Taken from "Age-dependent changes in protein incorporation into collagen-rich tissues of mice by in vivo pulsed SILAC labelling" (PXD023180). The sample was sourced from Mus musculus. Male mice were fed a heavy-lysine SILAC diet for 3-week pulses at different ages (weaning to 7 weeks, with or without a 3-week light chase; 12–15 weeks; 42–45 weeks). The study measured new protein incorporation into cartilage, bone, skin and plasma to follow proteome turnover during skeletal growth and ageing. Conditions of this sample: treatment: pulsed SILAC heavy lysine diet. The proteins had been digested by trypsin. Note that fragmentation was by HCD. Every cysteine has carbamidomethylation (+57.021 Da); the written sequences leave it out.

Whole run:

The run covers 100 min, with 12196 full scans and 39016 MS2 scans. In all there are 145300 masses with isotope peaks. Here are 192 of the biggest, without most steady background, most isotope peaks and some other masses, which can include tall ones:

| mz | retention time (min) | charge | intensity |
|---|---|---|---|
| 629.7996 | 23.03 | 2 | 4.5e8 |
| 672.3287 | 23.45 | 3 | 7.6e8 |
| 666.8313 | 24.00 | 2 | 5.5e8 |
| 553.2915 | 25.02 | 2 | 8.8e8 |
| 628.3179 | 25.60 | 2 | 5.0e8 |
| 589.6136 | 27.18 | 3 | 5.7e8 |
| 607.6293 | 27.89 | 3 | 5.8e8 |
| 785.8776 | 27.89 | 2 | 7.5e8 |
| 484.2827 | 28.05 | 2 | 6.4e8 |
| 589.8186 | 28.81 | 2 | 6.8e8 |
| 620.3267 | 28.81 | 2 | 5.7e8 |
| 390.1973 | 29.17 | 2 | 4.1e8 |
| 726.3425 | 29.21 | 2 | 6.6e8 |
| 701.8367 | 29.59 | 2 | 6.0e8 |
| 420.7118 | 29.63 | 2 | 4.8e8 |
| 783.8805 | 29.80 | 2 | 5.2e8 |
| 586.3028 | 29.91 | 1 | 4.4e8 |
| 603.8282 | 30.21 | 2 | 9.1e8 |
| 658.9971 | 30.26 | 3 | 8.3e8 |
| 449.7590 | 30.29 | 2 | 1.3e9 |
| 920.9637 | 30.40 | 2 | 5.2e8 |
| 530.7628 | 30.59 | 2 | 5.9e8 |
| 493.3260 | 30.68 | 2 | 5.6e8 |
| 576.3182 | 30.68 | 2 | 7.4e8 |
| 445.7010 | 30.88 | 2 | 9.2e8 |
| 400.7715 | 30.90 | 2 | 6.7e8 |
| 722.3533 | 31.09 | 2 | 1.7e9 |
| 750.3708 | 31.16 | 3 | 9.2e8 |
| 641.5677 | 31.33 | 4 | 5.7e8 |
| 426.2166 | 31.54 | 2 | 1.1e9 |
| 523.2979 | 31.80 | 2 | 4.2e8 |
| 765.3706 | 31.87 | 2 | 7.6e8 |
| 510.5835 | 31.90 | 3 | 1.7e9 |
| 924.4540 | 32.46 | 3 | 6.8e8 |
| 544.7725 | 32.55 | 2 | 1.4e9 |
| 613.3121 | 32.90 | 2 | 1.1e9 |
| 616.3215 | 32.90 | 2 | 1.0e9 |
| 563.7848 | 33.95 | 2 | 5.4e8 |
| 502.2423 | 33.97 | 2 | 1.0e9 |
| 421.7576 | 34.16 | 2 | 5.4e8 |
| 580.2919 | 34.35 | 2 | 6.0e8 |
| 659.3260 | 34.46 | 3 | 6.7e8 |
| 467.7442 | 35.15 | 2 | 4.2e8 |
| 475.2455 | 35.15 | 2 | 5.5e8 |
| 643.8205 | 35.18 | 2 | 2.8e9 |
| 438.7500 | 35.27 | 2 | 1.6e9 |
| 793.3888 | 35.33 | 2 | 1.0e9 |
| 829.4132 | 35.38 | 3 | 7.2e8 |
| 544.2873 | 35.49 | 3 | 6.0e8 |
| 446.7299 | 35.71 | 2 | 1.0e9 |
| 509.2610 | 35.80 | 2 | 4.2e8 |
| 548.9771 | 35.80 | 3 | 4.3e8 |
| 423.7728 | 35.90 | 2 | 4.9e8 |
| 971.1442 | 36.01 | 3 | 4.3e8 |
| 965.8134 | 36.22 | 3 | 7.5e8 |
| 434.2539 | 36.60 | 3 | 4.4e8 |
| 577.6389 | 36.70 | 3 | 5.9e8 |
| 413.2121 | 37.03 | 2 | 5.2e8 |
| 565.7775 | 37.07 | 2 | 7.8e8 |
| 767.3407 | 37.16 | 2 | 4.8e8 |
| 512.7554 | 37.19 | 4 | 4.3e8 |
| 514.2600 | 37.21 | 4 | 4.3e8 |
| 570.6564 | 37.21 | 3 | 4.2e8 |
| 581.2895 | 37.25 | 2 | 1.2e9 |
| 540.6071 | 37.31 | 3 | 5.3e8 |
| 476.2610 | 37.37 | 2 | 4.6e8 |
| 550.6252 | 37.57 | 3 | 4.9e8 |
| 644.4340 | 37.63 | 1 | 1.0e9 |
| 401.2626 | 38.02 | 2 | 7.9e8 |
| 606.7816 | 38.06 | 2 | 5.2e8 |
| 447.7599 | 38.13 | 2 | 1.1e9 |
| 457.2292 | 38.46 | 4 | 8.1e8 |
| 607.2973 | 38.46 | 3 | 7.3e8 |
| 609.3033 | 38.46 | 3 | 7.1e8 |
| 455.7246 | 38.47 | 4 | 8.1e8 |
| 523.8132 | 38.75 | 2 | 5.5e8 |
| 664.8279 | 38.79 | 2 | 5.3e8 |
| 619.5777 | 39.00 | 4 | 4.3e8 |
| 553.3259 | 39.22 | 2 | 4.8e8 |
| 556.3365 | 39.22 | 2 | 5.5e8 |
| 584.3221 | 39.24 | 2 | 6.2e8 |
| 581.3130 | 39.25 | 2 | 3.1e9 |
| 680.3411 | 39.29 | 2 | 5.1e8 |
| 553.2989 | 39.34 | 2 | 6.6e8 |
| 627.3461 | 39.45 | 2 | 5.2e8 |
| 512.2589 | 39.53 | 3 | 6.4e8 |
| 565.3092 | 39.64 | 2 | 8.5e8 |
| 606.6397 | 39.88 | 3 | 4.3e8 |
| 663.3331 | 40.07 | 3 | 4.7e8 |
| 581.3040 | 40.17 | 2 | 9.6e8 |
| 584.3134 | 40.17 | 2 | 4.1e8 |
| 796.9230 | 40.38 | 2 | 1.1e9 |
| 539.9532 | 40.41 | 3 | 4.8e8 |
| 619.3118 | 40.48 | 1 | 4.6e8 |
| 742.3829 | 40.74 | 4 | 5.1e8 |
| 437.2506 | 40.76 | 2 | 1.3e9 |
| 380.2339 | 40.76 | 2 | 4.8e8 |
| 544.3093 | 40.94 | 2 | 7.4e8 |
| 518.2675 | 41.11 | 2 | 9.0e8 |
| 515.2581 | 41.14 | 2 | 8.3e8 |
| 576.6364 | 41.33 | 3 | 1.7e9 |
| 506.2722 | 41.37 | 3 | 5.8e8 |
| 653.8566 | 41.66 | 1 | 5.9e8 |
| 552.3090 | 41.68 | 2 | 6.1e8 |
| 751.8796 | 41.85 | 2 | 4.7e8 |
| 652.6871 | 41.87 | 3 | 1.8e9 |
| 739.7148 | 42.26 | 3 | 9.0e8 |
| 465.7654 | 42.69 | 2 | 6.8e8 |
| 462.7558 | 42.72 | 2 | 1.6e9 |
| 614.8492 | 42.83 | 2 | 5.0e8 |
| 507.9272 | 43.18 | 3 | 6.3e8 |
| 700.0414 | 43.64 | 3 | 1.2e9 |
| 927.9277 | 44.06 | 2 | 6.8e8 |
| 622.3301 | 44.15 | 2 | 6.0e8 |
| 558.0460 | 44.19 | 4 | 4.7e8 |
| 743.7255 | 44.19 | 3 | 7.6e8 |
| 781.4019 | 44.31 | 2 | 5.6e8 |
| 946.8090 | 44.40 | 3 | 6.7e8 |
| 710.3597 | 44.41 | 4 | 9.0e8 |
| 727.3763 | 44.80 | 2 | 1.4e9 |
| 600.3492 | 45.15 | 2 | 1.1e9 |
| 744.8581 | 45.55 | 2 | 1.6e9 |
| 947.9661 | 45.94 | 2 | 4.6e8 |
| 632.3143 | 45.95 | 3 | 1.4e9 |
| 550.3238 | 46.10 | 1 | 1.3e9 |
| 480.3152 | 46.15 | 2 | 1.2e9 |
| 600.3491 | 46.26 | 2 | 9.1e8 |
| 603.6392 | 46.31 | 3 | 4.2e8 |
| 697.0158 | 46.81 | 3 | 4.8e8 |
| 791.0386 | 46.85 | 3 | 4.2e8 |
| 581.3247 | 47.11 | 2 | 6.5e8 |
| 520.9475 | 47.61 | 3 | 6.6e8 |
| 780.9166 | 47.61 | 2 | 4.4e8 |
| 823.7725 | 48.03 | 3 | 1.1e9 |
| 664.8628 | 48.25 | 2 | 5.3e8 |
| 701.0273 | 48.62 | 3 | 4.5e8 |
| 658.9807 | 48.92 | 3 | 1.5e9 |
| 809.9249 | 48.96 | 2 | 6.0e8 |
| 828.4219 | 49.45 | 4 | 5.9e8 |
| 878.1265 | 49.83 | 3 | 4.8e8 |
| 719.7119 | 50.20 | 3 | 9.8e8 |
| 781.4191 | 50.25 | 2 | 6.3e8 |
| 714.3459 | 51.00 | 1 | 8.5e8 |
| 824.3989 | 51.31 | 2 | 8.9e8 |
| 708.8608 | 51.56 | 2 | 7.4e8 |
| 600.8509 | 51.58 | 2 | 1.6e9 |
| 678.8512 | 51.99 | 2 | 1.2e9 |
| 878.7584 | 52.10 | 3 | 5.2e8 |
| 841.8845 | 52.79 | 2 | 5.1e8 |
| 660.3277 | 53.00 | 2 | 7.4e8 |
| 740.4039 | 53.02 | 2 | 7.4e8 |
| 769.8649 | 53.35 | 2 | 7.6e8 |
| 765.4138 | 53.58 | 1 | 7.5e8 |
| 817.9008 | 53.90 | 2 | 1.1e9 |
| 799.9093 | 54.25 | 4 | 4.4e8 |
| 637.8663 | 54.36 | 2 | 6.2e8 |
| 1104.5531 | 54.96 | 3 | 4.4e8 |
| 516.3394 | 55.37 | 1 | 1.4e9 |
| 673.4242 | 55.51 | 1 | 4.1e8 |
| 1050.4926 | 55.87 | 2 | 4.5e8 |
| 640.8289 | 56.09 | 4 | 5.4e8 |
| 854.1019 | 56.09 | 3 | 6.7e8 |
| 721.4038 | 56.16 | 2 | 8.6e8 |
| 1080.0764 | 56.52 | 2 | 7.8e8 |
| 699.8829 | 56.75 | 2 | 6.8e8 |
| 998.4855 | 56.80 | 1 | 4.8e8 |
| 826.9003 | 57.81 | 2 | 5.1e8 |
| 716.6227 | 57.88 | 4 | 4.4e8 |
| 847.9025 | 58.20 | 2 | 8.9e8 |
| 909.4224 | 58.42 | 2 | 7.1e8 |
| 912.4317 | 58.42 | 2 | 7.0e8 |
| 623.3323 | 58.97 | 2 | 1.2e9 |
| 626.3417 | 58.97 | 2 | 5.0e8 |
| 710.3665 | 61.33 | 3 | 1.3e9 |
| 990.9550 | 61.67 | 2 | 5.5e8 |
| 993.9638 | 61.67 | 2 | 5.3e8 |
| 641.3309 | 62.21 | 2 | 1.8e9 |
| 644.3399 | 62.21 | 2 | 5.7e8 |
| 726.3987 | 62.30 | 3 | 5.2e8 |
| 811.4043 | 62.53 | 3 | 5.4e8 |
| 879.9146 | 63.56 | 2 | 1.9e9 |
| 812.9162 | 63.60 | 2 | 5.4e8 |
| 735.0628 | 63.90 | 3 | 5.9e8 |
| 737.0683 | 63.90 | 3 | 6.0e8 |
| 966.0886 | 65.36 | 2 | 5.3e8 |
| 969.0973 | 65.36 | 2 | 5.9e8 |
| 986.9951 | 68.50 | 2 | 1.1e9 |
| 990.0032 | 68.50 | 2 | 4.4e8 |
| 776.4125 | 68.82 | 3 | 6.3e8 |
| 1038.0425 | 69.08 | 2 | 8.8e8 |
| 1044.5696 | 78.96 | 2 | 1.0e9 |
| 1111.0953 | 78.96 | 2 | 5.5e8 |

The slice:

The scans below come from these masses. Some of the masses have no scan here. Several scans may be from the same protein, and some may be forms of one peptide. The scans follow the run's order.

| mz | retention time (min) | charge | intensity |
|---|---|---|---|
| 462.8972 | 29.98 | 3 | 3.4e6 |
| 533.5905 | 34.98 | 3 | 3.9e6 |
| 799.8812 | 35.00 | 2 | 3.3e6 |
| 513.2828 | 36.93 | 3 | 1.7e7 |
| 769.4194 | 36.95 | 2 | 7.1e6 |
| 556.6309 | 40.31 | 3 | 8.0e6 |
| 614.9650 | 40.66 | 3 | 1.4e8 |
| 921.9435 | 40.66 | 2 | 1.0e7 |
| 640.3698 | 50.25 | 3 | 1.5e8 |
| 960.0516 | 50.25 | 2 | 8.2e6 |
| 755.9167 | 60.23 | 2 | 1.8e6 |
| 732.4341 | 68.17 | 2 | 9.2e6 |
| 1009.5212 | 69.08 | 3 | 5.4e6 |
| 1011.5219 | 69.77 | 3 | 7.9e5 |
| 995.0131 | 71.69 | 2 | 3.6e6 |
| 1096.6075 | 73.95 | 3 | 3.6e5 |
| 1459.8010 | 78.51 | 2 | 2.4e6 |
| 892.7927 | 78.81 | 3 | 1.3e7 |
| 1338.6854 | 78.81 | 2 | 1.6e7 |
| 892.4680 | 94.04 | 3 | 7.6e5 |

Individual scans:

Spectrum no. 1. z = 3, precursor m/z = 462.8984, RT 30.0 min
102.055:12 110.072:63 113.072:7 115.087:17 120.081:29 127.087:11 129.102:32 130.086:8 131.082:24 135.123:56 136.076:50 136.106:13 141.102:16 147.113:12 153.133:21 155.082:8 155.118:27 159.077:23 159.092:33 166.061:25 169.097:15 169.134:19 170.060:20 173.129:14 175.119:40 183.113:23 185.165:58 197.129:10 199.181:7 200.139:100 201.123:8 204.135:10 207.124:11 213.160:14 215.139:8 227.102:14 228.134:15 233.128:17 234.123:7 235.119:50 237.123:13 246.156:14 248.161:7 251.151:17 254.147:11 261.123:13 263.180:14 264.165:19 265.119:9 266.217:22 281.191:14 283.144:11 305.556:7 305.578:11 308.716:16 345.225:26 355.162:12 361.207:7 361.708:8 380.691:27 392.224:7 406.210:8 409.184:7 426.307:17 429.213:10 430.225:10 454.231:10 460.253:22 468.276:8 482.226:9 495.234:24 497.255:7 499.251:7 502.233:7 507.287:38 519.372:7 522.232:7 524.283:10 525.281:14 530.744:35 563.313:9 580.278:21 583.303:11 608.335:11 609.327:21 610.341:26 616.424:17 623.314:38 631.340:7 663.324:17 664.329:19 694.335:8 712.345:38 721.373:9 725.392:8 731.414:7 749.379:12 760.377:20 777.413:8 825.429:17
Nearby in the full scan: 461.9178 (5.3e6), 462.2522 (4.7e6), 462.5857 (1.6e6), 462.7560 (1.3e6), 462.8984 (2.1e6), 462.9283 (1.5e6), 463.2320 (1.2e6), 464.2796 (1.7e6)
Annotated peaks: 102.06 imm. E, 110.07 imm. H, 136.08 imm. Y, 175.12 y1, 200.14 a2, 228.13 b2, 246.16 y2, 345.23 y3, 380.69 y6^2+, 460.25 y4, 502.23 y8^2+, 522.23 y9-NH3^2+, 530.74 y9^2+, 580.28 y10^2+, 623.31 y5, 760.38 y6
Plausible peptides:
- NIVGNEHYDVAR	0.99

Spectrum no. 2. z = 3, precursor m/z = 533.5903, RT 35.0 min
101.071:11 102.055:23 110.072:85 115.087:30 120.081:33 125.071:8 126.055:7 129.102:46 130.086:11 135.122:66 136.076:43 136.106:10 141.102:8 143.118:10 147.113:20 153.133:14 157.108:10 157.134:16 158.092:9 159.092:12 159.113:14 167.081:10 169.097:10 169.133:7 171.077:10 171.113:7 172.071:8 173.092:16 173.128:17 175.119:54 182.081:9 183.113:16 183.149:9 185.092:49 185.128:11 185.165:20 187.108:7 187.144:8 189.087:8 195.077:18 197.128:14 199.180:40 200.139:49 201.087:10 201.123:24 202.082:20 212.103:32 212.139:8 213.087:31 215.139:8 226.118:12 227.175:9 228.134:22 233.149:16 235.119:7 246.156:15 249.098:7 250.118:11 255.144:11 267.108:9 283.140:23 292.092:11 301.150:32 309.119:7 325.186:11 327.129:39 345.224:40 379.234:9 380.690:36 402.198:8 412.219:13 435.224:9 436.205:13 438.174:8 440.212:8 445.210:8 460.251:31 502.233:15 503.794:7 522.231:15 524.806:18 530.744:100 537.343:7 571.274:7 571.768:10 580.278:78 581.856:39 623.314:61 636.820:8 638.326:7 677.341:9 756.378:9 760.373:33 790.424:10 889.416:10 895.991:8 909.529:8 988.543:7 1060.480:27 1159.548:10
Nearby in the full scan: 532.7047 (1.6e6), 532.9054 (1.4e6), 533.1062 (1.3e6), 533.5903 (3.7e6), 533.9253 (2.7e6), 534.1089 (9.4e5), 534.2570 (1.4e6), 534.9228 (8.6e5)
Compared with scan 1, this peptide measures about 212.08 Da heavier. Recurring here: scan 1's y3, y4, y5, y6, y6^2+, y8^2+, y9^2+ and y10^2+. Shifted by that mass: that scan's b2 to 440.21 (b4 here).
Annotated peaks: 102.06 imm. E, 110.07 imm. H, 136.08 imm. Y, 143.12 int(VA-CO), 157.11 y1-H2O, 158.09 y1-NH3, 171.11 int(VA), 172.07 int(GN), 175.12 y1, 185.09 a2, 195.08 b2-H2O, 200.14 int(NI-CO), 212.10 int(PN), 213.09 b2, 228.13 int(NI), 246.16 y2, 249.10 int(EH-H2O), 267.11 int(EH), 309.12 b3-H2O, 325.19 int(PNI), 327.13 b3, 345.22 y3, 380.69 y6^2+, 412.22 a4, 436.21 y7-H2O^2+, 438.17 int(GNEH), 440.21 b4, 445.21 y7^2+, 460.25 y4, 502.23 y8^2+, 522.23 y9-NH3^2+, 530.74 y9^2+, 571.27 y10-H2O^2+, 571.77 y10-NH3^2+, 580.28 y10^2+, 623.31 y5, 636.82 y11^2+, 760.37 y6, 889.42 y7, 1060.48 y9, 1159.55 y10
Plausible peptides:
- DPNIVGNEHYDVAR	0.99

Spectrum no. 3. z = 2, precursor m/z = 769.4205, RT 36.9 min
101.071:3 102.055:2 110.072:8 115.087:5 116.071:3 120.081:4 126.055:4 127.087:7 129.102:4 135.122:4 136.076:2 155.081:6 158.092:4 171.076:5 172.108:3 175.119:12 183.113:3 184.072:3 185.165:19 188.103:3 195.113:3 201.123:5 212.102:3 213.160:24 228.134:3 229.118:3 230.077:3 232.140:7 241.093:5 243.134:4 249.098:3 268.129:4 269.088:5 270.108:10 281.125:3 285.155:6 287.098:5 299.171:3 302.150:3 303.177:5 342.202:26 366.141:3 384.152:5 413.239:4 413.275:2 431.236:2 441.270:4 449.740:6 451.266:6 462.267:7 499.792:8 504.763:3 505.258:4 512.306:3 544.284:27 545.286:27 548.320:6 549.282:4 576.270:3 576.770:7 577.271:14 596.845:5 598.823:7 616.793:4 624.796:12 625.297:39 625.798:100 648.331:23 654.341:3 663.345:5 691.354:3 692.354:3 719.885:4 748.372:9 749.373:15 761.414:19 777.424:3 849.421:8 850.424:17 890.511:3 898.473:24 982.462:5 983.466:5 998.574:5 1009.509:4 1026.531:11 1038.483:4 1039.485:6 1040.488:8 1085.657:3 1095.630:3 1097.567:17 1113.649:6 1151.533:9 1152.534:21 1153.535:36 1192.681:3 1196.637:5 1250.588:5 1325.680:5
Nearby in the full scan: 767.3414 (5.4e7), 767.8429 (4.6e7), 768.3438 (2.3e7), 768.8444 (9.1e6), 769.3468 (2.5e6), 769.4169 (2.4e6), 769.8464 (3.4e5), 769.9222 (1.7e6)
Annotated peaks: 101.07 imm. Q, 102.06 imm. E, 110.07 imm. H, 158.09 y1-NH3, 175.12 y1, 185.17 a2, 213.16 b2, 299.17 int(VAQ), 342.20 b3, 413.24 int(LEVA), 413.28 a4, 441.27 b4, 449.74 y8^2+, 462.27 y4, 504.76 y9-H2O^2+, 505.26 y9-NH3^2+, 512.31 b5, 549.28 y10^2+, 598.82 y11^2+, 648.33 y6, 654.34 y12-H2O^2+, 663.35 y12^2+, 719.89 y13^2+, 761.41 y7, 777.42 b7, 890.51 b8, 898.47 y8, 1009.51 y9-NH3, 1026.53 y9, 1097.57 y10, 1196.64 y11, 1325.68 y12
Plausible peptides:
- VLEVAQHLGESTVR	0.99

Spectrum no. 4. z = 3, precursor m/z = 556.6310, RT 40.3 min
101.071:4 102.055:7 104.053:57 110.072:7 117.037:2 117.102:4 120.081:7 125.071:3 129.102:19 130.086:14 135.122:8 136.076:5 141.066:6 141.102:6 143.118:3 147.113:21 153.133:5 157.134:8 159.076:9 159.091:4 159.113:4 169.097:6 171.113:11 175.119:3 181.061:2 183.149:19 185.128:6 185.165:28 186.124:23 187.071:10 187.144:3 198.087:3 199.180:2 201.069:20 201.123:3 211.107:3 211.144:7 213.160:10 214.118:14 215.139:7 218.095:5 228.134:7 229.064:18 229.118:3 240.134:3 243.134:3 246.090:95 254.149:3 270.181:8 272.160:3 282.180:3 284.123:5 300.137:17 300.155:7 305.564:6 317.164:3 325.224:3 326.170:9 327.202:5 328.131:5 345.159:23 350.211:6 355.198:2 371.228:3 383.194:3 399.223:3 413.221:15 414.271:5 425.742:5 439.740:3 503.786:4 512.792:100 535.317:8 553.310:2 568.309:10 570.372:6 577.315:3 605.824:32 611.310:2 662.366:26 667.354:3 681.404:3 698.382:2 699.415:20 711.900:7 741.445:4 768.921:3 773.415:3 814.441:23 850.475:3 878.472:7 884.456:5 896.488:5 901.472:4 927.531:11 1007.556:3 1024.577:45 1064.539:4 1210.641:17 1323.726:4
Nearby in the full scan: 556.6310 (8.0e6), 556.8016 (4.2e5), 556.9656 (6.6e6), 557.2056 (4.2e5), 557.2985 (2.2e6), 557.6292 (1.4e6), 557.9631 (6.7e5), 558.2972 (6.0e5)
Annotated peaks: 102.06 imm. E, 104.05 imm. M, 129.10 y1-H2O, 130.09 y1-NH3, 143.12 int(IG-CO), 147.11 y1, 159.08 int(GE-CO), 171.11 int(IG), 183.15 int(PI-CO), 185.17 int(VI-CO), 186.12 int(NV-CO), 187.07 int(GE), 201.12 int(ID-CO), 211.14 int(PI), 213.16 int(VI), 214.12 int(NV), 218.10 a2, 229.06 b2-NH3, 229.12 int(ID), 246.09 b2, 270.18 int(VIG), 284.12 int(GEP), 300.16 int(IGE), 317.16 a3, 326.17 int(PID), 327.20 int(NVI), 328.13 b3-NH3, 345.16 b3, 350.21 y6^2+, 399.22 int(VIGE), 414.27 y4, 503.79 y9-H2O^2+, 512.79 y9^2+, 568.31 y10-H2O^2+, 570.37 y5, 577.32 y10^2+, 605.82 y11^2+, 611.31 int(PIDER), 662.37 y12^2+, 681.40 y6-H2O, 699.42 y6, 711.90 y13^2+, 768.92 y14^2+, 814.44 y7, 927.53 y8, 1007.56 y9-NH3, 1024.58 y9, 1210.64 y11, 1323.73 y12
Plausible peptides:
- MNVIGEPIDERGPIK	0.99

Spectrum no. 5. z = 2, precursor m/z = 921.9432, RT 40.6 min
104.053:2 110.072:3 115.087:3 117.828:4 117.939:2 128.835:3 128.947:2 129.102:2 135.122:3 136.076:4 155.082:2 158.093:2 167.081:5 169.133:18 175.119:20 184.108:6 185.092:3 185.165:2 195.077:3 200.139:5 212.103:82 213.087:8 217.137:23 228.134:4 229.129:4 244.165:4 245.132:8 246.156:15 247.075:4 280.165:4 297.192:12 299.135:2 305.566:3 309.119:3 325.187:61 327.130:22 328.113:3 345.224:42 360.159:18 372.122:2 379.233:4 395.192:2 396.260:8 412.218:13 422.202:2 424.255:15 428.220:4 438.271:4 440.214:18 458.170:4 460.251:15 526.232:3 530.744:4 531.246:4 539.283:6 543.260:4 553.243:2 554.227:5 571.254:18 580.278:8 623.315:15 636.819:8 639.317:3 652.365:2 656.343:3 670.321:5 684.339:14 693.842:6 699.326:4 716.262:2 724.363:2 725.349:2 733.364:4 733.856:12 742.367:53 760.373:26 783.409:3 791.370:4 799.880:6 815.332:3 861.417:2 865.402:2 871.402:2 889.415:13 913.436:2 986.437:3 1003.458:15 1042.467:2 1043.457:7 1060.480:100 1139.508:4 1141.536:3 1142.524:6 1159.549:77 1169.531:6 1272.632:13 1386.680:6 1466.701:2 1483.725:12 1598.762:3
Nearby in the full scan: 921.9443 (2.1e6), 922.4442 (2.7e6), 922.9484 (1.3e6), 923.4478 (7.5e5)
Against scan 2, the neutral mass is about 244.12 Da heavier. The peaks in common include scan 2's y5, y6, y7, y9, y9^2+, y10, y10^2+ and y11^2+. Shifted by that mass: scan 2's b3 to 571.25 (b5 here), b4 to 684.34 (b6 here).
Annotated peaks: 104.05 imm. M, 110.07 imm. H, 136.08 imm. Y, 158.09 y1-NH3, 175.12 y1, 184.11 int(PN-CO), 185.09 int(DP-CO), 200.14 int(NI-CO), 212.10 int(PN), 213.09 int(DP), 217.14 a2, 228.13 int(NI), 229.13 y2-NH3, 245.13 b2, 246.16 y2, 247.08 int(MD), 325.19 int(PNI), 327.13 int(DPN), 345.22 y3, 360.16 b3, 424.26 int(PNIV), 440.21 int(DPNI), 458.17 int(MDPN), 460.25 y4, 530.74 y9^2+, 531.25 y9^2+ isotope, 543.26 a5, 553.24 b5-H2O, 554.23 b5-NH3, 571.25 b5, 580.28 y10^2+, 623.32 y5, 636.82 y11^2+, 656.34 a6, 684.34 b6, 693.84 y12^2+, 733.36 y13-H2O^2+, 733.86 y13-NH3^2+, 742.37 y13^2+, 760.37 y6, 783.41 b7, 791.37 y14-NH3^2+, 799.88 y14^2+, 865.40 y15^2+, 871.40 y7-H2O, 889.42 y7, 913.44 prec-NH3^2+, 986.44 y8-NH3, 1003.46 y8, 1042.47 y9-H2O, 1043.46 y9-NH3, 1060.48 y9, 1141.54 y10-H2O, 1142.52 y10-NH3, 1159.55 y10, 1272.63 y11, 1386.68 y12, 1466.70 y13-NH3, 1483.73 y13, 1598.76 y14
Plausible peptides:
- IMDPNIVGNEHYDVAR	0.99

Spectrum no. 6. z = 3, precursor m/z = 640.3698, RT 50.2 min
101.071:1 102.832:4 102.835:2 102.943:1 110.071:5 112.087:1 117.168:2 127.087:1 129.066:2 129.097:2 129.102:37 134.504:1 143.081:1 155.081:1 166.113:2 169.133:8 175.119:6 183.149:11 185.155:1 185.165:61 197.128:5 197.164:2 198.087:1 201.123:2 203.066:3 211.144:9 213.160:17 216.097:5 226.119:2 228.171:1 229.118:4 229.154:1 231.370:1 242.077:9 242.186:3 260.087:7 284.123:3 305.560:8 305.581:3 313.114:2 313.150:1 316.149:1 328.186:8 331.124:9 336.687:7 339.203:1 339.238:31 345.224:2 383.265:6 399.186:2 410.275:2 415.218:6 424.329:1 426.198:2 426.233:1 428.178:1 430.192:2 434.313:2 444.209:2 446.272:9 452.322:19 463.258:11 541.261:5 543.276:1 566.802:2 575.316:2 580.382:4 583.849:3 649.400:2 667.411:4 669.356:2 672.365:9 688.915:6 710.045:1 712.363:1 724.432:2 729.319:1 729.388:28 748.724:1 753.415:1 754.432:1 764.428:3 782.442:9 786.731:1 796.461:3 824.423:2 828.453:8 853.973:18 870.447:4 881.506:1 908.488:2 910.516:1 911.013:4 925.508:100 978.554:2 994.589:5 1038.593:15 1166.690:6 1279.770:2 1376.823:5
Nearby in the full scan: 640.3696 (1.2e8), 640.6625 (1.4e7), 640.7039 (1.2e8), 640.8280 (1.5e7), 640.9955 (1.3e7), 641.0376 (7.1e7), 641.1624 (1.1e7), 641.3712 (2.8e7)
Annotated peaks: 101.07 int(GA-CO), 112.09 imm. R-NH3, 127.09 int(GP-CO), 129.07 int(GA), 155.08 int(GP), 169.13 int(PV-CO), 175.12 y1, 183.15 int(PI-CO), 185.17 a2, 197.13 int(PV), 198.09 int(SGA-H2O), 201.12 int(LD-CO), 203.07 int(DS), 211.14 int(PI), 213.16 b2, 216.10 int(SGA), 226.12 int(GAP), 229.12 int(LD), 242.08 int(DSG-H2O), 242.19 int(IK), 260.09 int(DSG), 284.12 int(GPE), 313.15 int(SGAP), 316.15 int(LDS), 328.19 b3, 331.12 int(DSGA), 336.69 y6^2+, 339.20 int(GAPI), 339.24 int(PIK), 345.22 y3, 410.28 int(APIK), 415.22 b4, 446.27 y4, 452.32 int(PIKI), 463.26 y9^2+, 543.28 b6, 575.32 y5, 583.85 y11^2+, 672.37 y6, 688.92 y13^2+, 712.36 y7-NH3, 724.43 y14^2+, 729.39 y7, 753.42 b8, 796.46 y16^2+, 828.45 y8, 853.97 y17^2+, 881.51 b9, 908.49 y9-NH3, 910.52 y18^2+, 925.51 y9, 994.59 b10, 1038.59 y10, 1166.69 y11, 1279.77 y12, 1376.82 y13
Plausible peptides:
- VLDSGAPIKIPVGPETLGR	0.99

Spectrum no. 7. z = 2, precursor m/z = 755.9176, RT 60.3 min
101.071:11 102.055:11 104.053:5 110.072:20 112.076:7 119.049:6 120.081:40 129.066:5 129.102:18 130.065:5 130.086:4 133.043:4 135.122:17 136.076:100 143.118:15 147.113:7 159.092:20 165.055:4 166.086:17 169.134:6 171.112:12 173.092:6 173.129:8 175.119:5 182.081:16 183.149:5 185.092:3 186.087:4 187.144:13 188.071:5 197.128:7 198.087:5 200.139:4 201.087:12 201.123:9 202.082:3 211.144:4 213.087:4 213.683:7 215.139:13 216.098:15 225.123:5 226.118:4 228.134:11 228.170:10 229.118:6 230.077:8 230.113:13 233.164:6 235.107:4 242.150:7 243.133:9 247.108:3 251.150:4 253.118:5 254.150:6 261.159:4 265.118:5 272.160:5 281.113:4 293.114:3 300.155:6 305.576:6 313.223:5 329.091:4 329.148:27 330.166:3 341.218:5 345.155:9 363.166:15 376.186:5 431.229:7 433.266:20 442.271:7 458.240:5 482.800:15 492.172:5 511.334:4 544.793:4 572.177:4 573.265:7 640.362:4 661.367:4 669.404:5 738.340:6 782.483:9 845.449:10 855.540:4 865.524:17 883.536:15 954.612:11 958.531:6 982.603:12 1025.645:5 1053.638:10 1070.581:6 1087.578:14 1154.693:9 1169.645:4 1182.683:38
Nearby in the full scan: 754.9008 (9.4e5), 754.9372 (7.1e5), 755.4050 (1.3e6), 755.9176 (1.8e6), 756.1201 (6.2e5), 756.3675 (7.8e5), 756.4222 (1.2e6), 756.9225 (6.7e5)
Annotated peaks: 102.06 imm. E, 120.08 imm. F, 136.08 imm. Y, 166.09 y1, 254.15 int(LTG-H2O), 272.16 int(LTG), 300.16 int(VAE), 329.15 y2, 433.27 b9-H2O^2+, 442.27 b9^2+, 482.80 b10-H2O^2+, 511.33 b5, 669.40 b7, 782.48 b8, 855.54 a9, 865.52 b9-H2O, 883.54 b9, 954.61 a10, 982.60 b10, 1025.65 a11, 1053.64 b11, 1154.69 a12, 1182.68 b12
Plausible peptides:
- ARVALTGLTVAEYF	0.99

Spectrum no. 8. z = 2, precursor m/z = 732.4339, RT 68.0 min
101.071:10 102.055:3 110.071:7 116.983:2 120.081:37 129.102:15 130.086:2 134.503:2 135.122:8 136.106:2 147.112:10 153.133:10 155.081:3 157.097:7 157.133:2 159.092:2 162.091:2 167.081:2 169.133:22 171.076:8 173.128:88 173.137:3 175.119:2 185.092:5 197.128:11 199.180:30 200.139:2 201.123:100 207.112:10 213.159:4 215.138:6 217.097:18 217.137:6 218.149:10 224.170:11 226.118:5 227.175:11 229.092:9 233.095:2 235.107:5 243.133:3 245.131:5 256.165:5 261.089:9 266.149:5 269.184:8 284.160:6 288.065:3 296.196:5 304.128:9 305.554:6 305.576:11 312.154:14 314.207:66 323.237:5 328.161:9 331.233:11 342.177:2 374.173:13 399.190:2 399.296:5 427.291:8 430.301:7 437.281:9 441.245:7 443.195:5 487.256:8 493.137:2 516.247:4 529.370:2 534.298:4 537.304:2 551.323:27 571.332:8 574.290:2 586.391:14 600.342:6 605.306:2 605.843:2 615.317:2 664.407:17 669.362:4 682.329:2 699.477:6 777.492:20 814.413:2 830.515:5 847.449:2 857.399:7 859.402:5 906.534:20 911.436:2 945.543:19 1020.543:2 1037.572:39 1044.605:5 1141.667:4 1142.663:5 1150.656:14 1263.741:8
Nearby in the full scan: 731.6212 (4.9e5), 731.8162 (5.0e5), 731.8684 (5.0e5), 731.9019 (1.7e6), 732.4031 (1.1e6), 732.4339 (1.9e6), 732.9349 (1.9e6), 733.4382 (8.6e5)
Annotated peaks: 102.06 imm. E, 135.12 y1-H2O, 136.11 y1-NH3, 153.13 y1, 173.13 a2, 199.18 int(LI-CO), 201.12 b2, 213.16 int(VL), 215.14 int(EL-CO), 217.14 int(IM-CO), 224.17 y2, 227.18 int(LI), 229.09 int(NN), 233.10 int(ME-CO), 243.13 int(EL), 245.13 int(IM), 261.09 int(ME), 296.20 b3-H2O, 314.21 b3, 323.24 y3, 328.16 int(NNV), 342.18 int(INN), 374.17 int(IME), 399.30 a4, 427.29 b4, 437.28 y4, 441.25 int(INNV), 487.26 int(LIME), 534.30 y5-NH3, 551.32 y5, 664.41 y6, 669.36 b6-H2O, 777.49 y7, 906.53 y8, 1020.54 y9-NH3, 1037.57 y9, 1150.66 y10, 1263.74 y11
Plausible peptides:
- TVLIMELINNVAK(+6.02)	0.99

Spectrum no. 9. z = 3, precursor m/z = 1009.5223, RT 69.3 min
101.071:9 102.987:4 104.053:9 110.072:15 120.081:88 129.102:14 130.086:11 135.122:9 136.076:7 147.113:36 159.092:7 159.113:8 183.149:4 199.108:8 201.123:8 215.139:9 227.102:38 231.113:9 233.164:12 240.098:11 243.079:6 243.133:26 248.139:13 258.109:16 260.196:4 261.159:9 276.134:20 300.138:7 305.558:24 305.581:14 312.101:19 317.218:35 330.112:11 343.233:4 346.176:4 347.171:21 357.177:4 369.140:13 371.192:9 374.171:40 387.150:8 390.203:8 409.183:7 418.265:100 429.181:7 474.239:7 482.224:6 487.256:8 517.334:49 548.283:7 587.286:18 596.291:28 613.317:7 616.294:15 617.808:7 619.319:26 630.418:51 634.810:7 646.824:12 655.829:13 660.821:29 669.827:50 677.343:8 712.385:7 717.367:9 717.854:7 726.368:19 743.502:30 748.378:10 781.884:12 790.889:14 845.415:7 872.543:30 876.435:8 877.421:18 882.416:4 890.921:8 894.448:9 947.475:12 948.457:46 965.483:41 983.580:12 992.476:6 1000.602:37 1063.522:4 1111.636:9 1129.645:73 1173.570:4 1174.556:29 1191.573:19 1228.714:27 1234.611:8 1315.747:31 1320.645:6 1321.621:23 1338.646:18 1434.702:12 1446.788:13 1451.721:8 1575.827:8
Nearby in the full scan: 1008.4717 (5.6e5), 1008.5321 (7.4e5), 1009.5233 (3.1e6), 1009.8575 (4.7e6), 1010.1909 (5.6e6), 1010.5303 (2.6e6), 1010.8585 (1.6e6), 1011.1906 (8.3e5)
Annotated peaks: 101.07 a1, 104.05 imm. M, 110.07 imm. H, 120.08 imm. F, 129.10 y1-H2O, 130.09 y1-NH3, 147.11 y1, 159.11 y3^2+, 199.11 int(PE-CO), 201.12 y4-NH3^2+, 215.14 int(IE-CO), 227.10 int(PE), 233.16 int(FI-CO), 240.10 int(EQ-H2O), 243.13 int(IE), 248.14 a2, 258.11 int(EQ), 260.20 y2, 261.16 int(FI), 276.13 b2, 317.22 y3, 347.17 b3, 357.18 int(VEQ), 369.14 int(EQE-H2O), 371.19 int(QEI), 374.17 int(PEF), 387.15 int(EQE), 390.20 int(EFI), 409.18 int(HAEA), 418.27 y4, 474.24 b9-H2O^2+, 487.26 int(PEFI), 517.33 y5, 548.28 int(PIHAE), 587.29 b11-H2O^2+, 596.29 b11^2+, 616.29 int(PEFIE), 619.32 int(PIHAEA), 630.42 y6, 660.82 b12-H2O^2+, 669.83 b12^2+, 677.34 b6-NH3, 717.37 b13-H2O^2+, 717.85 b13-NH3^2+, 726.37 b13^2+, 743.50 y7, 748.38 b7-NH3, 781.88 b14-H2O^2+, 790.89 b14^2+, 872.54 y8, 876.44 b8-H2O, 877.42 b8-NH3, 890.92 b16-H2O^2+, 894.45 b8, 947.48 b9-H2O, 948.46 b9-NH3, 965.48 b9, 983.58 y9-NH3, 1000.60 y9, 1111.64 y10-H2O, 1129.65 y10, 1173.57 b11-H2O, 1174.56 b11-NH3, 1191.57 b11, 1228.71 y11, 1315.75 y12, 1320.65 b12-H2O, 1321.62 b12-NH3, 1338.65 b12, 1434.70 b13-NH3, 1446.79 y13, 1451.72 b13, 1575.83 y14
Plausible peptides:
- QFAPIHAEAPEFIEMSVEQEILVTGIK	0.99

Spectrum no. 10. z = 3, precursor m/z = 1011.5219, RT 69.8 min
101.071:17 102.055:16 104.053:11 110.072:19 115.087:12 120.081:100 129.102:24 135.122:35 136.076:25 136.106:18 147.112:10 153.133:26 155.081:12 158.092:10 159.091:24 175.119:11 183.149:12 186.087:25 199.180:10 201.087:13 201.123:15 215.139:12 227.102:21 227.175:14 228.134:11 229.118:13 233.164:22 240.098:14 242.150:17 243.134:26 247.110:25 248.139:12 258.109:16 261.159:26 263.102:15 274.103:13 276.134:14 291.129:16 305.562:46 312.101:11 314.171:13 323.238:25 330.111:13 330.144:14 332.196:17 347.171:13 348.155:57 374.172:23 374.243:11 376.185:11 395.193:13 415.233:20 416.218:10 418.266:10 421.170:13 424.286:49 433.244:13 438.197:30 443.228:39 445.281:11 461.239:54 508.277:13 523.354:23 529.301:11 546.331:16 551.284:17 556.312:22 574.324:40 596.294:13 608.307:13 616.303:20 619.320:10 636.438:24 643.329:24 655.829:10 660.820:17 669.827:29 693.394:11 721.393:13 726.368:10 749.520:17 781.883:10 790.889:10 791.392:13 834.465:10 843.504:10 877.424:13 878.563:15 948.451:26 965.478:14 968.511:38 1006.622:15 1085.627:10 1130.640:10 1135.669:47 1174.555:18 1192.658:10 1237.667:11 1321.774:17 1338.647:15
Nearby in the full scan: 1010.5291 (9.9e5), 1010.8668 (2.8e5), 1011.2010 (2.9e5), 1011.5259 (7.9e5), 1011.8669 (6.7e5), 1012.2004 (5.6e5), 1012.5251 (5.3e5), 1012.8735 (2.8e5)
Compared with scan 9, the neutral mass is about 6.00 Da heavier. Shared peaks include that scan's b2, b3, b9, b11^2+, b12, b12^2+, b13^2+ and b14^2+. Shifted by that mass: scan 9's y9 to 1006.62, y12 to 1321.77.
Annotated peaks: 101.07 a1, 102.06 imm. E, 104.05 imm. M, 110.07 imm. H, 120.08 imm. F, 135.12 y1-H2O, 136.11 y1-NH3, 153.13 y1, 248.14 a2, 276.13 b2, 323.24 y3, 330.14 b3-NH3, 347.17 b3, 374.17 int(PEF), 424.29 y4, 523.35 y5, 596.29 b11^2+, 619.32 int(PIHAEA), 636.44 y6, 660.82 b12-H2O^2+, 669.83 b12^2+, 726.37 b13^2+, 749.52 y7, 781.88 b14-H2O^2+, 790.89 b14^2+, 791.39 b14^2+ isotope, 877.42 b8-NH3, 878.56 y8, 948.45 b9-NH3, 965.48 b9, 1006.62 y9, 1135.67 y10, 1174.56 b11-NH3, 1321.77 y12, 1338.65 b12
Plausible peptides:
- QFAPIHAEAPEFIEMSVEQEILVTGIK(+6.02)	0.90

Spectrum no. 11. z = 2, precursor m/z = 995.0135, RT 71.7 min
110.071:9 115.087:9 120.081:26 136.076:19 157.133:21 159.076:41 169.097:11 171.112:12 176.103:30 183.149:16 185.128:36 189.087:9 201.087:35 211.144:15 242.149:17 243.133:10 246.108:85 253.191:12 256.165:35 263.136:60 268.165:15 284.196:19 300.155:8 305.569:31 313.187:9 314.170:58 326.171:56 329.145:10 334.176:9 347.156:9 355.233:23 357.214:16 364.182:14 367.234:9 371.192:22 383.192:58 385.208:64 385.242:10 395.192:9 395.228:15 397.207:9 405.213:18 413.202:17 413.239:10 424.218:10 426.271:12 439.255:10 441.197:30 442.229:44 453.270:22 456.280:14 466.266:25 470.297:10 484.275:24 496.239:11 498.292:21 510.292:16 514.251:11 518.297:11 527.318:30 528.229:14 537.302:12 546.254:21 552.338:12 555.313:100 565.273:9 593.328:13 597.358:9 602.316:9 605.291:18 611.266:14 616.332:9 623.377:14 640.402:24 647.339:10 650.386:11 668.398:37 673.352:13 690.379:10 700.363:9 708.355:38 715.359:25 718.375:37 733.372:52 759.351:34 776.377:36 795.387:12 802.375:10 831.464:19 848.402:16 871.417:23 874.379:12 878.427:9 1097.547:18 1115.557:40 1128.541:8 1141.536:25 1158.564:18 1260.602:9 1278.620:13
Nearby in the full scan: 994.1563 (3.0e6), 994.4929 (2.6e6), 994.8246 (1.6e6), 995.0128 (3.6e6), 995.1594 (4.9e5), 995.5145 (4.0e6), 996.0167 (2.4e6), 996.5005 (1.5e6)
Annotated peaks: 136.08 imm. Y, 157.13 a2, 159.08 y1-NH3, 176.10 y1, 185.13 b2, 246.11 y2-NH3, 256.17 b3, 263.14 y2, 268.17 int(PAV), 284.20 int(LGI), 300.16 int(ELG), 314.17 int(IAE), 326.17 int(DPL), 334.18 int(GIY), 347.16 y3-NH3, 357.21 a4, 364.18 y3, 371.19 int(AELG), 383.19 int(PAVD), 385.21 b4, 413.20 int(PLDS), 413.24 int(ELGI), 441.20 int(DPLD), 470.30 a5, 498.29 b5, 514.25 int(PLDST), 527.32 a6, 537.30 b6-H2O, 555.31 b6, 593.33 int(PAVDPL), 640.40 a7, 650.39 b7-H2O, 668.40 b7, 759.35 y7-NH3, 776.38 y7, 831.46 b8, 874.38 y8-NH3, 1141.54 y11-NH3, 1158.56 y11
Plausible peptides:
- AIAELGIYPAVDPLDSTSR(+0.98)	0.90

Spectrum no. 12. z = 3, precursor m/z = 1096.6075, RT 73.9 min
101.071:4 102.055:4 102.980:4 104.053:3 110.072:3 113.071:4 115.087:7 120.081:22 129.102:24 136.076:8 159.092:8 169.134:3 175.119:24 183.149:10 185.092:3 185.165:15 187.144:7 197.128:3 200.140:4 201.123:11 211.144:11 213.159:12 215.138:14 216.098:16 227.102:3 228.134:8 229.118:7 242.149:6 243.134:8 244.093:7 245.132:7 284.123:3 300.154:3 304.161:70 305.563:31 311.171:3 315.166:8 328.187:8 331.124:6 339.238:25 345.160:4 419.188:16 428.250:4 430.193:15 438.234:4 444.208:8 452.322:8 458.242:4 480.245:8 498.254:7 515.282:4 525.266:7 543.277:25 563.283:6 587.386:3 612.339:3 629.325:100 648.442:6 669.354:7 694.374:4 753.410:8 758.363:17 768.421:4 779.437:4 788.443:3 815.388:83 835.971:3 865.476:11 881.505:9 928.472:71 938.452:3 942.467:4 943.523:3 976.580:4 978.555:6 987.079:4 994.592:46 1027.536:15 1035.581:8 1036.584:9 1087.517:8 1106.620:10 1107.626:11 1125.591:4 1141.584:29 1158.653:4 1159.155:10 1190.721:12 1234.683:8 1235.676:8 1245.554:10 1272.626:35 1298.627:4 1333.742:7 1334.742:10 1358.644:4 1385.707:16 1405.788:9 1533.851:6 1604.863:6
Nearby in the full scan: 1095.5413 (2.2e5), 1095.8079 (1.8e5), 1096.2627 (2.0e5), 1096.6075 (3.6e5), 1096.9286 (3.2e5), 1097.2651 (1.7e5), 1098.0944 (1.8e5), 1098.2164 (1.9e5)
Annotated peaks: 102.06 imm. E, 104.05 imm. M, 169.13 int(PV-CO), 175.12 y1, 183.15 int(PI-CO), 185.17 a2, 187.14 int(TL-CO), 197.13 int(PV), 201.12 int(LD-CO), 211.14 int(PI), 213.16 b2, 215.14 int(TL), 216.10 int(SGA), 227.10 int(PE), 229.12 int(LD), 245.13 int(IM), 284.12 int(GPE), 300.15 int(IGE), 304.16 y2, 315.17 y5^2+, 328.19 b3, 331.12 int(DSGA), 339.24 int(PIK), 345.16 int(MNV), 419.19 y3, 452.32 int(PIKI), 458.24 int(IMNV), 480.25 int(PVGPE), 498.25 int(PETLG), 515.28 a6, 525.27 b6-H2O, 543.28 b6, 629.33 y5, 648.44 int(PIKIPV), 753.41 b8, 758.36 y6, 815.39 y7, 835.97 b17-NH3^2+, 881.51 b9, 928.47 y8, 976.58 b10-H2O, 994.59 b10, 1027.54 y9, 1141.58 y10, 1190.72 b12, 1272.63 y11, 1385.71 y12
Plausible peptides:
- VLDSGAPIKIPVGPETLGRIMNVIGEPIDER selected as M+2	0.99

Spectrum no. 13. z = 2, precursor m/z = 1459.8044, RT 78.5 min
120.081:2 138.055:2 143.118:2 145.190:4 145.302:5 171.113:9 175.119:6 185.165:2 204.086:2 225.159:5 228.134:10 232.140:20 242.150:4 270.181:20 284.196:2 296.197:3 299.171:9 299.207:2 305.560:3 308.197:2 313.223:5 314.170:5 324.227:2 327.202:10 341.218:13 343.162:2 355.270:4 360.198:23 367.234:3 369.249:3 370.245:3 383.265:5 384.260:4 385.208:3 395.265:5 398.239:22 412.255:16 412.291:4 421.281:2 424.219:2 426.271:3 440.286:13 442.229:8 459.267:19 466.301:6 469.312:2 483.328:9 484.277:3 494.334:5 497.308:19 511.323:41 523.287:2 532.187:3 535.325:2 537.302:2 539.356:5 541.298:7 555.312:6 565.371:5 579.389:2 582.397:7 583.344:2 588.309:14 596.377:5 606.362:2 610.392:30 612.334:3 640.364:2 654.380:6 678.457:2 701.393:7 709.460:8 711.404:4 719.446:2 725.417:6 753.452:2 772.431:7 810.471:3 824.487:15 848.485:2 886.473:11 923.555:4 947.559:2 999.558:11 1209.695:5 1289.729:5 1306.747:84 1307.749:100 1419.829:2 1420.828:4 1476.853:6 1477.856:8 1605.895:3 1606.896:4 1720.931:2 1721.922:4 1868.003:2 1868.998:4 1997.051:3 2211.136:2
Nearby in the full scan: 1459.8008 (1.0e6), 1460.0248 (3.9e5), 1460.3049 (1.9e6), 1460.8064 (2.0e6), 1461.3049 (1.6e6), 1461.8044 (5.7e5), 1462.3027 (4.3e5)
Annotated peaks: 120.08 imm. F, 143.12 a2, 171.11 b2, 175.12 y1, 228.13 int(VQ), 232.14 y2, 242.15 int(IGA), 270.18 b3, 284.20 int(AVI), 299.17 int(LNA), 308.20 int(LPP), 314.17 int(VVD), 324.23 int(PIL), 327.20 int(GAVV), 341.22 int(ILN), 343.16 int(DVQ), 355.27 a4, 360.20 y3, 383.27 b4, 385.21 int(AVVD), 412.26 int(ILNA), 412.29 a5, 421.28 int(LPPI), 440.29 b5, 442.23 int(VDVQ), 459.27 y4, 483.33 a6, 511.32 b6, 535.33 int(PPILN), 582.40 a7, 588.31 y5, 606.36 int(PPILNA), 610.39 b7, 701.39 y6, 709.46 b8, 772.43 y7, 824.49 b9, 886.47 y8, 923.56 b10, 999.56 y9, 1209.70 y11, 1289.73 y12-NH3, 1306.75 y12, 1307.75 y12 isotope, 1419.83 y13, 1420.83 y13 isotope, 1476.85 y14, 1477.86 y14 isotope, 1605.90 y15, 1606.90 y15 isotope, 1720.93 y16, 1721.92 y16 isotope, 1868.00 y17, 1869.00 y17 isotope
Plausible peptides:
- VAVIGAVVDVQFDEGLPPILNALEVQGR	0.99

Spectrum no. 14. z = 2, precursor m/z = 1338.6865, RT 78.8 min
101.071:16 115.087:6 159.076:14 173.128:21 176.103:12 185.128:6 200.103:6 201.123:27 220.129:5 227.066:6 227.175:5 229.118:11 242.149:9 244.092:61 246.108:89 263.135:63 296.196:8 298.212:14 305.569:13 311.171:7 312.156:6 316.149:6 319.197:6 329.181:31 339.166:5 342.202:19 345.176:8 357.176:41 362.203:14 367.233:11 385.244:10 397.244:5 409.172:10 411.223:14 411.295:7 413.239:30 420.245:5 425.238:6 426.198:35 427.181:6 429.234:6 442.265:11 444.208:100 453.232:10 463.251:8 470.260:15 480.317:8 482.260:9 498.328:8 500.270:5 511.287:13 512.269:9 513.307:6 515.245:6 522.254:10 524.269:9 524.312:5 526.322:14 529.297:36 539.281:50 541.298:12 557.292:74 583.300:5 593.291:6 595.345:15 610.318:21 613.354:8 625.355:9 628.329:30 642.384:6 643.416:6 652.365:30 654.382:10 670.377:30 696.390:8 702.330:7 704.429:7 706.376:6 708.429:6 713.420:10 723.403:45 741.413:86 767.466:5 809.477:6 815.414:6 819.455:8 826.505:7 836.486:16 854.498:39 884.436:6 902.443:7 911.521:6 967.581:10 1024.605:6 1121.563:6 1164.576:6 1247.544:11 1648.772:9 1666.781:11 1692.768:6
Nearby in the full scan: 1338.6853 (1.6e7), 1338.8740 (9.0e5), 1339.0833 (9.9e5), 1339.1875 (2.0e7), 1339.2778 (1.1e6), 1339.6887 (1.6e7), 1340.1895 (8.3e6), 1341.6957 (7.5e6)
Annotated peaks: 101.07 imm. Q, 159.08 y1-NH3, 173.13 a2, 176.10 y1, 185.13 int(IA), 201.12 b2, 227.18 int(II), 229.12 int(DI), 242.15 int(LQ), 244.09 int(QD), 246.11 y2-NH3, 263.14 y2, 298.21 int(IIA), 311.17 b3-H2O, 312.16 b3-NH3, 329.18 b3, 342.20 int(DII), 345.18 y3-NH3, 357.18 int(LQD), 362.20 y3, 411.30 int(IIAI), 413.24 int(DIIA), 426.20 b4-H2O, 427.18 b4-NH3, 444.21 b4, 463.25 y4, 470.26 int(LQDI), 529.30 a5, 539.28 b5-H2O, 557.29 b5, 642.38 a6, 652.37 b6-H2O, 670.38 b6, 704.43 y6, 713.42 a7, 723.40 b7-H2O, 741.41 b7, 819.46 y7, 826.51 a8, 836.49 b8-H2O, 854.50 b8, 967.58 b9, 1024.61 b10, 1164.58 y10, 1692.77 y15-NH3
Plausible peptides:
- SLQDIIAILGMDELSEEDKLTVSR(+0.98)	0.90

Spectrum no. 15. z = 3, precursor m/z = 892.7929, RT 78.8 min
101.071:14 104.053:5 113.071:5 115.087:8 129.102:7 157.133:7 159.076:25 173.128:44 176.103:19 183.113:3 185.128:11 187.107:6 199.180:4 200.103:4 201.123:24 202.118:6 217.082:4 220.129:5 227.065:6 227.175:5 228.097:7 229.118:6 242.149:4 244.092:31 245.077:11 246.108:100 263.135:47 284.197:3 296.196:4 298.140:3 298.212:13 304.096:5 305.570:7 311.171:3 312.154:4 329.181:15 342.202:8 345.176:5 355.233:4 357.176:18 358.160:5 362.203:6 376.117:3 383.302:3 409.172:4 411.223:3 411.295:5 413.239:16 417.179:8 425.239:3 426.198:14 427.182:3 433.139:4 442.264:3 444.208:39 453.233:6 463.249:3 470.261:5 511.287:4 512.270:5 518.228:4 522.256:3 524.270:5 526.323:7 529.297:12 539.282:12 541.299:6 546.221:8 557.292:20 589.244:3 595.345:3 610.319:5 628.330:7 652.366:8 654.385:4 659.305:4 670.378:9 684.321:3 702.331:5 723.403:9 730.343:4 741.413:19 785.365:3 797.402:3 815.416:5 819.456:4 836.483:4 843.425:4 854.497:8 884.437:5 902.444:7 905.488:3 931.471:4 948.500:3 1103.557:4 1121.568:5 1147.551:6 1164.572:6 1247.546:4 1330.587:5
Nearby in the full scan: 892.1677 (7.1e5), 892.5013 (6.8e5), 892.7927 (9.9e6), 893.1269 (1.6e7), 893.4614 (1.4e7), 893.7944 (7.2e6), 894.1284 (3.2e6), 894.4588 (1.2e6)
The same neutral mass as scan 14, at another charge and at about the same time. Shared peaks include that scan's b7, b8, y1, y2, y3, y4, y7 and y10.
Annotated peaks: 101.07 imm. Q, 104.05 imm. M, 157.13 int(IA-CO), 159.08 y1-NH3, 173.13 a2, 176.10 y1, 183.11 b2-H2O, 185.13 int(IA), 187.11 int(VS), 199.18 int(II-CO), 201.12 b2, 217.08 int(SE), 227.07 int(DE-H2O), 227.18 int(II), 229.12 int(DI), 242.15 int(LQ), 244.09 int(QD), 245.08 int(DE), 246.11 y2-NH3, 263.14 y2, 284.20 int(ILG), 298.21 int(IIA), 304.10 int(GMD), 311.17 b3-H2O, 312.15 b3-NH3, 329.18 b3, 342.20 int(DII), 345.18 y3-NH3, 355.23 int(AILG), 357.18 int(LQD), 358.16 int(DEL), 362.20 y3, 376.12 int(MDE), 411.30 int(IIAI), 413.24 int(DIIA), 417.18 int(LGMD), 426.20 b4-H2O, 427.18 b4-NH3, 433.14 int(GMDE), 444.21 b4, 463.25 y4, 470.26 int(LQDI), 529.30 a5, 557.29 b5, 652.37 b6-H2O, 670.38 b6, 723.40 b7-H2O, 741.41 b7, 819.46 y7, 836.48 b8-H2O, 854.50 b8, 931.47 y8-NH3, 948.50 y8, 1147.55 y10-NH3, 1164.57 y10
Plausible peptides:
- SLQDIIAILGMDELSEEDKLTVSR(+0.98)	0.90

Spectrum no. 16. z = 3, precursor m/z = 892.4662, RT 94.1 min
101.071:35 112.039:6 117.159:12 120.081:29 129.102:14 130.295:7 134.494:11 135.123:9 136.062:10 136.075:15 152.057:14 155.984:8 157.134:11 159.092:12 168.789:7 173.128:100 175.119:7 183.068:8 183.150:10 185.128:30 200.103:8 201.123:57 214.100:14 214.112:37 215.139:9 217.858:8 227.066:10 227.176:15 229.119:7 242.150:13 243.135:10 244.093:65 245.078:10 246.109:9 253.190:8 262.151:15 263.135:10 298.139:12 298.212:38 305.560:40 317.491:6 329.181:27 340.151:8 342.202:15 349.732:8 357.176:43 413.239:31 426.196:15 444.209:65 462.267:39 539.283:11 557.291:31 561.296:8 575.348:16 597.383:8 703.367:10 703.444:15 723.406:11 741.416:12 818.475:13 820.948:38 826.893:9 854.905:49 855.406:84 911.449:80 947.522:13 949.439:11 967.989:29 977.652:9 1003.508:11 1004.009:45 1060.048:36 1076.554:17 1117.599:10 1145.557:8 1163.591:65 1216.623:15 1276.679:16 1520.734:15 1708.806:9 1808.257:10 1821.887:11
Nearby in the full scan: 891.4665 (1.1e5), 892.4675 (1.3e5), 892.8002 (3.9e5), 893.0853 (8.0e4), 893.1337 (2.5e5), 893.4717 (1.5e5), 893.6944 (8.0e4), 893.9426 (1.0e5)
Against scan 15, this peptide measures about 0.98 Da lighter. Shared peaks include that scan's b2, b3, b4, b5 and b7. Moved by the same mass: that scan's y1 to 175.12, y2 to 262.15, y4 to 462.27, y7 to 818.48, y8 to 947.52.
Annotated peaks: 101.07 imm. Q, 157.13 int(IA-CO), 173.13 a2, 175.12 y1, 185.13 int(IA), 201.12 b2, 215.14 int(LT), 227.07 int(DE-H2O), 227.18 int(II), 229.12 int(DI), 242.15 int(LQ), 243.14 int(EL), 244.09 int(QD), 245.08 int(DE), 262.15 y2, 298.21 int(IIA), 329.18 b3, 342.20 int(DII), 357.18 int(LQD), 413.24 int(DIIA), 426.20 b4-H2O, 444.21 b4, 462.27 y4, 539.28 b5-H2O, 557.29 b5, 575.35 y5, 703.37 y12^2+, 703.44 y6, 723.41 b7-H2O, 741.42 b7, 818.48 y7, 854.91 y15^2+, 855.41 y15^2+ isotope, 911.45 y16^2+, 947.52 y8, 967.99 y17^2+, 1003.51 y18^2+, 1060.05 y19^2+, 1076.55 y9, 1163.59 y10, 1276.68 y11, 1520.73 y13, 1708.81 y15, 1821.89 y16
Plausible peptides:
- SLQDIIAILGMDELSEEDKLTVSR	0.99

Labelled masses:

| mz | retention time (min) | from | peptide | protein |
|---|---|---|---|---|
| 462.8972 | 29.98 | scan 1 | NIVGNEHYDVAR | Atp5f1b |
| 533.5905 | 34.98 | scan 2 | DPNIVGNEHYDVAR | Atp5f1b |
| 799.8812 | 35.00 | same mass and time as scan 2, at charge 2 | DPNIVGNEHYDVAR | Atp5f1b |
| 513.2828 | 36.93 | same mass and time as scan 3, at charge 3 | VLEVAQHLGESTVR | Atp5f1b |
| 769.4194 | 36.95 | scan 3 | VLEVAQHLGESTVR | Atp5f1b |
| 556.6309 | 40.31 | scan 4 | MNVIGEPIDERGPIK | Atp5f1b |
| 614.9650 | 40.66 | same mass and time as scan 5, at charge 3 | IMDPNIVGNEHYDVAR | Atp5f1b |
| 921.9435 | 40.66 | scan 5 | IMDPNIVGNEHYDVAR | Atp5f1b |
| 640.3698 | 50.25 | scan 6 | VLDSGAPIKIPVGPETLGR | Atp5f1b |
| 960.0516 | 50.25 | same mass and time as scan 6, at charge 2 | VLDSGAPIKIPVGPETLGR | Atp5f1b |
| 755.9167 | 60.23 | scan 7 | ARVALTGLTVAEYF | Atp5f1b |
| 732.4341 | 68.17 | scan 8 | TVLIMELINNVAK(+6.02) | Atp5f1b |
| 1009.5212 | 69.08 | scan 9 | QFAPIHAEAPEFIEMSVEQEILVTGIK | Atp5f1b |
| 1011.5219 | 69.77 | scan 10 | QFAPIHAEAPEFIEMSVEQEILVTGIK(+6.02) | Atp5f1b |
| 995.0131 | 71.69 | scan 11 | AIAELGIYPAVDPLDSTSR(+0.98) | Atp5f1b |
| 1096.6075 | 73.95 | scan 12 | VLDSGAPIKIPVGPETLGRIMNVIGEPIDER selected as M+2 | Atp5f1b |
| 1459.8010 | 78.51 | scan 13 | VAVIGAVVDVQFDEGLPPILNALEVQGR | Atp5f1b |
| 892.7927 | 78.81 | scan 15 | SLQDIIAILGMDELSEEDKLTVSR(+0.98) | Atp5f1b |
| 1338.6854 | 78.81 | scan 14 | SLQDIIAILGMDELSEEDKLTVSR(+0.98) | Atp5f1b |
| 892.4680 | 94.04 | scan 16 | SLQDIIAILGMDELSEEDKLTVSR | Atp5f1b |

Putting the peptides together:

- Scans 1, 2, 3, 4, 5, 6, 7, 8, 9, 10, 11, 12, 13, 14, 15 and 16: 13 peptides of ATP synthase F(1) complex catalytic subunit beta, mitochondrial (Atp5f1b, P56480). These scans cover residues 64-91, 96-109, 125-159, 162-188, 213-225, 280-293, 388-422 and 433-456 of its 529 residues.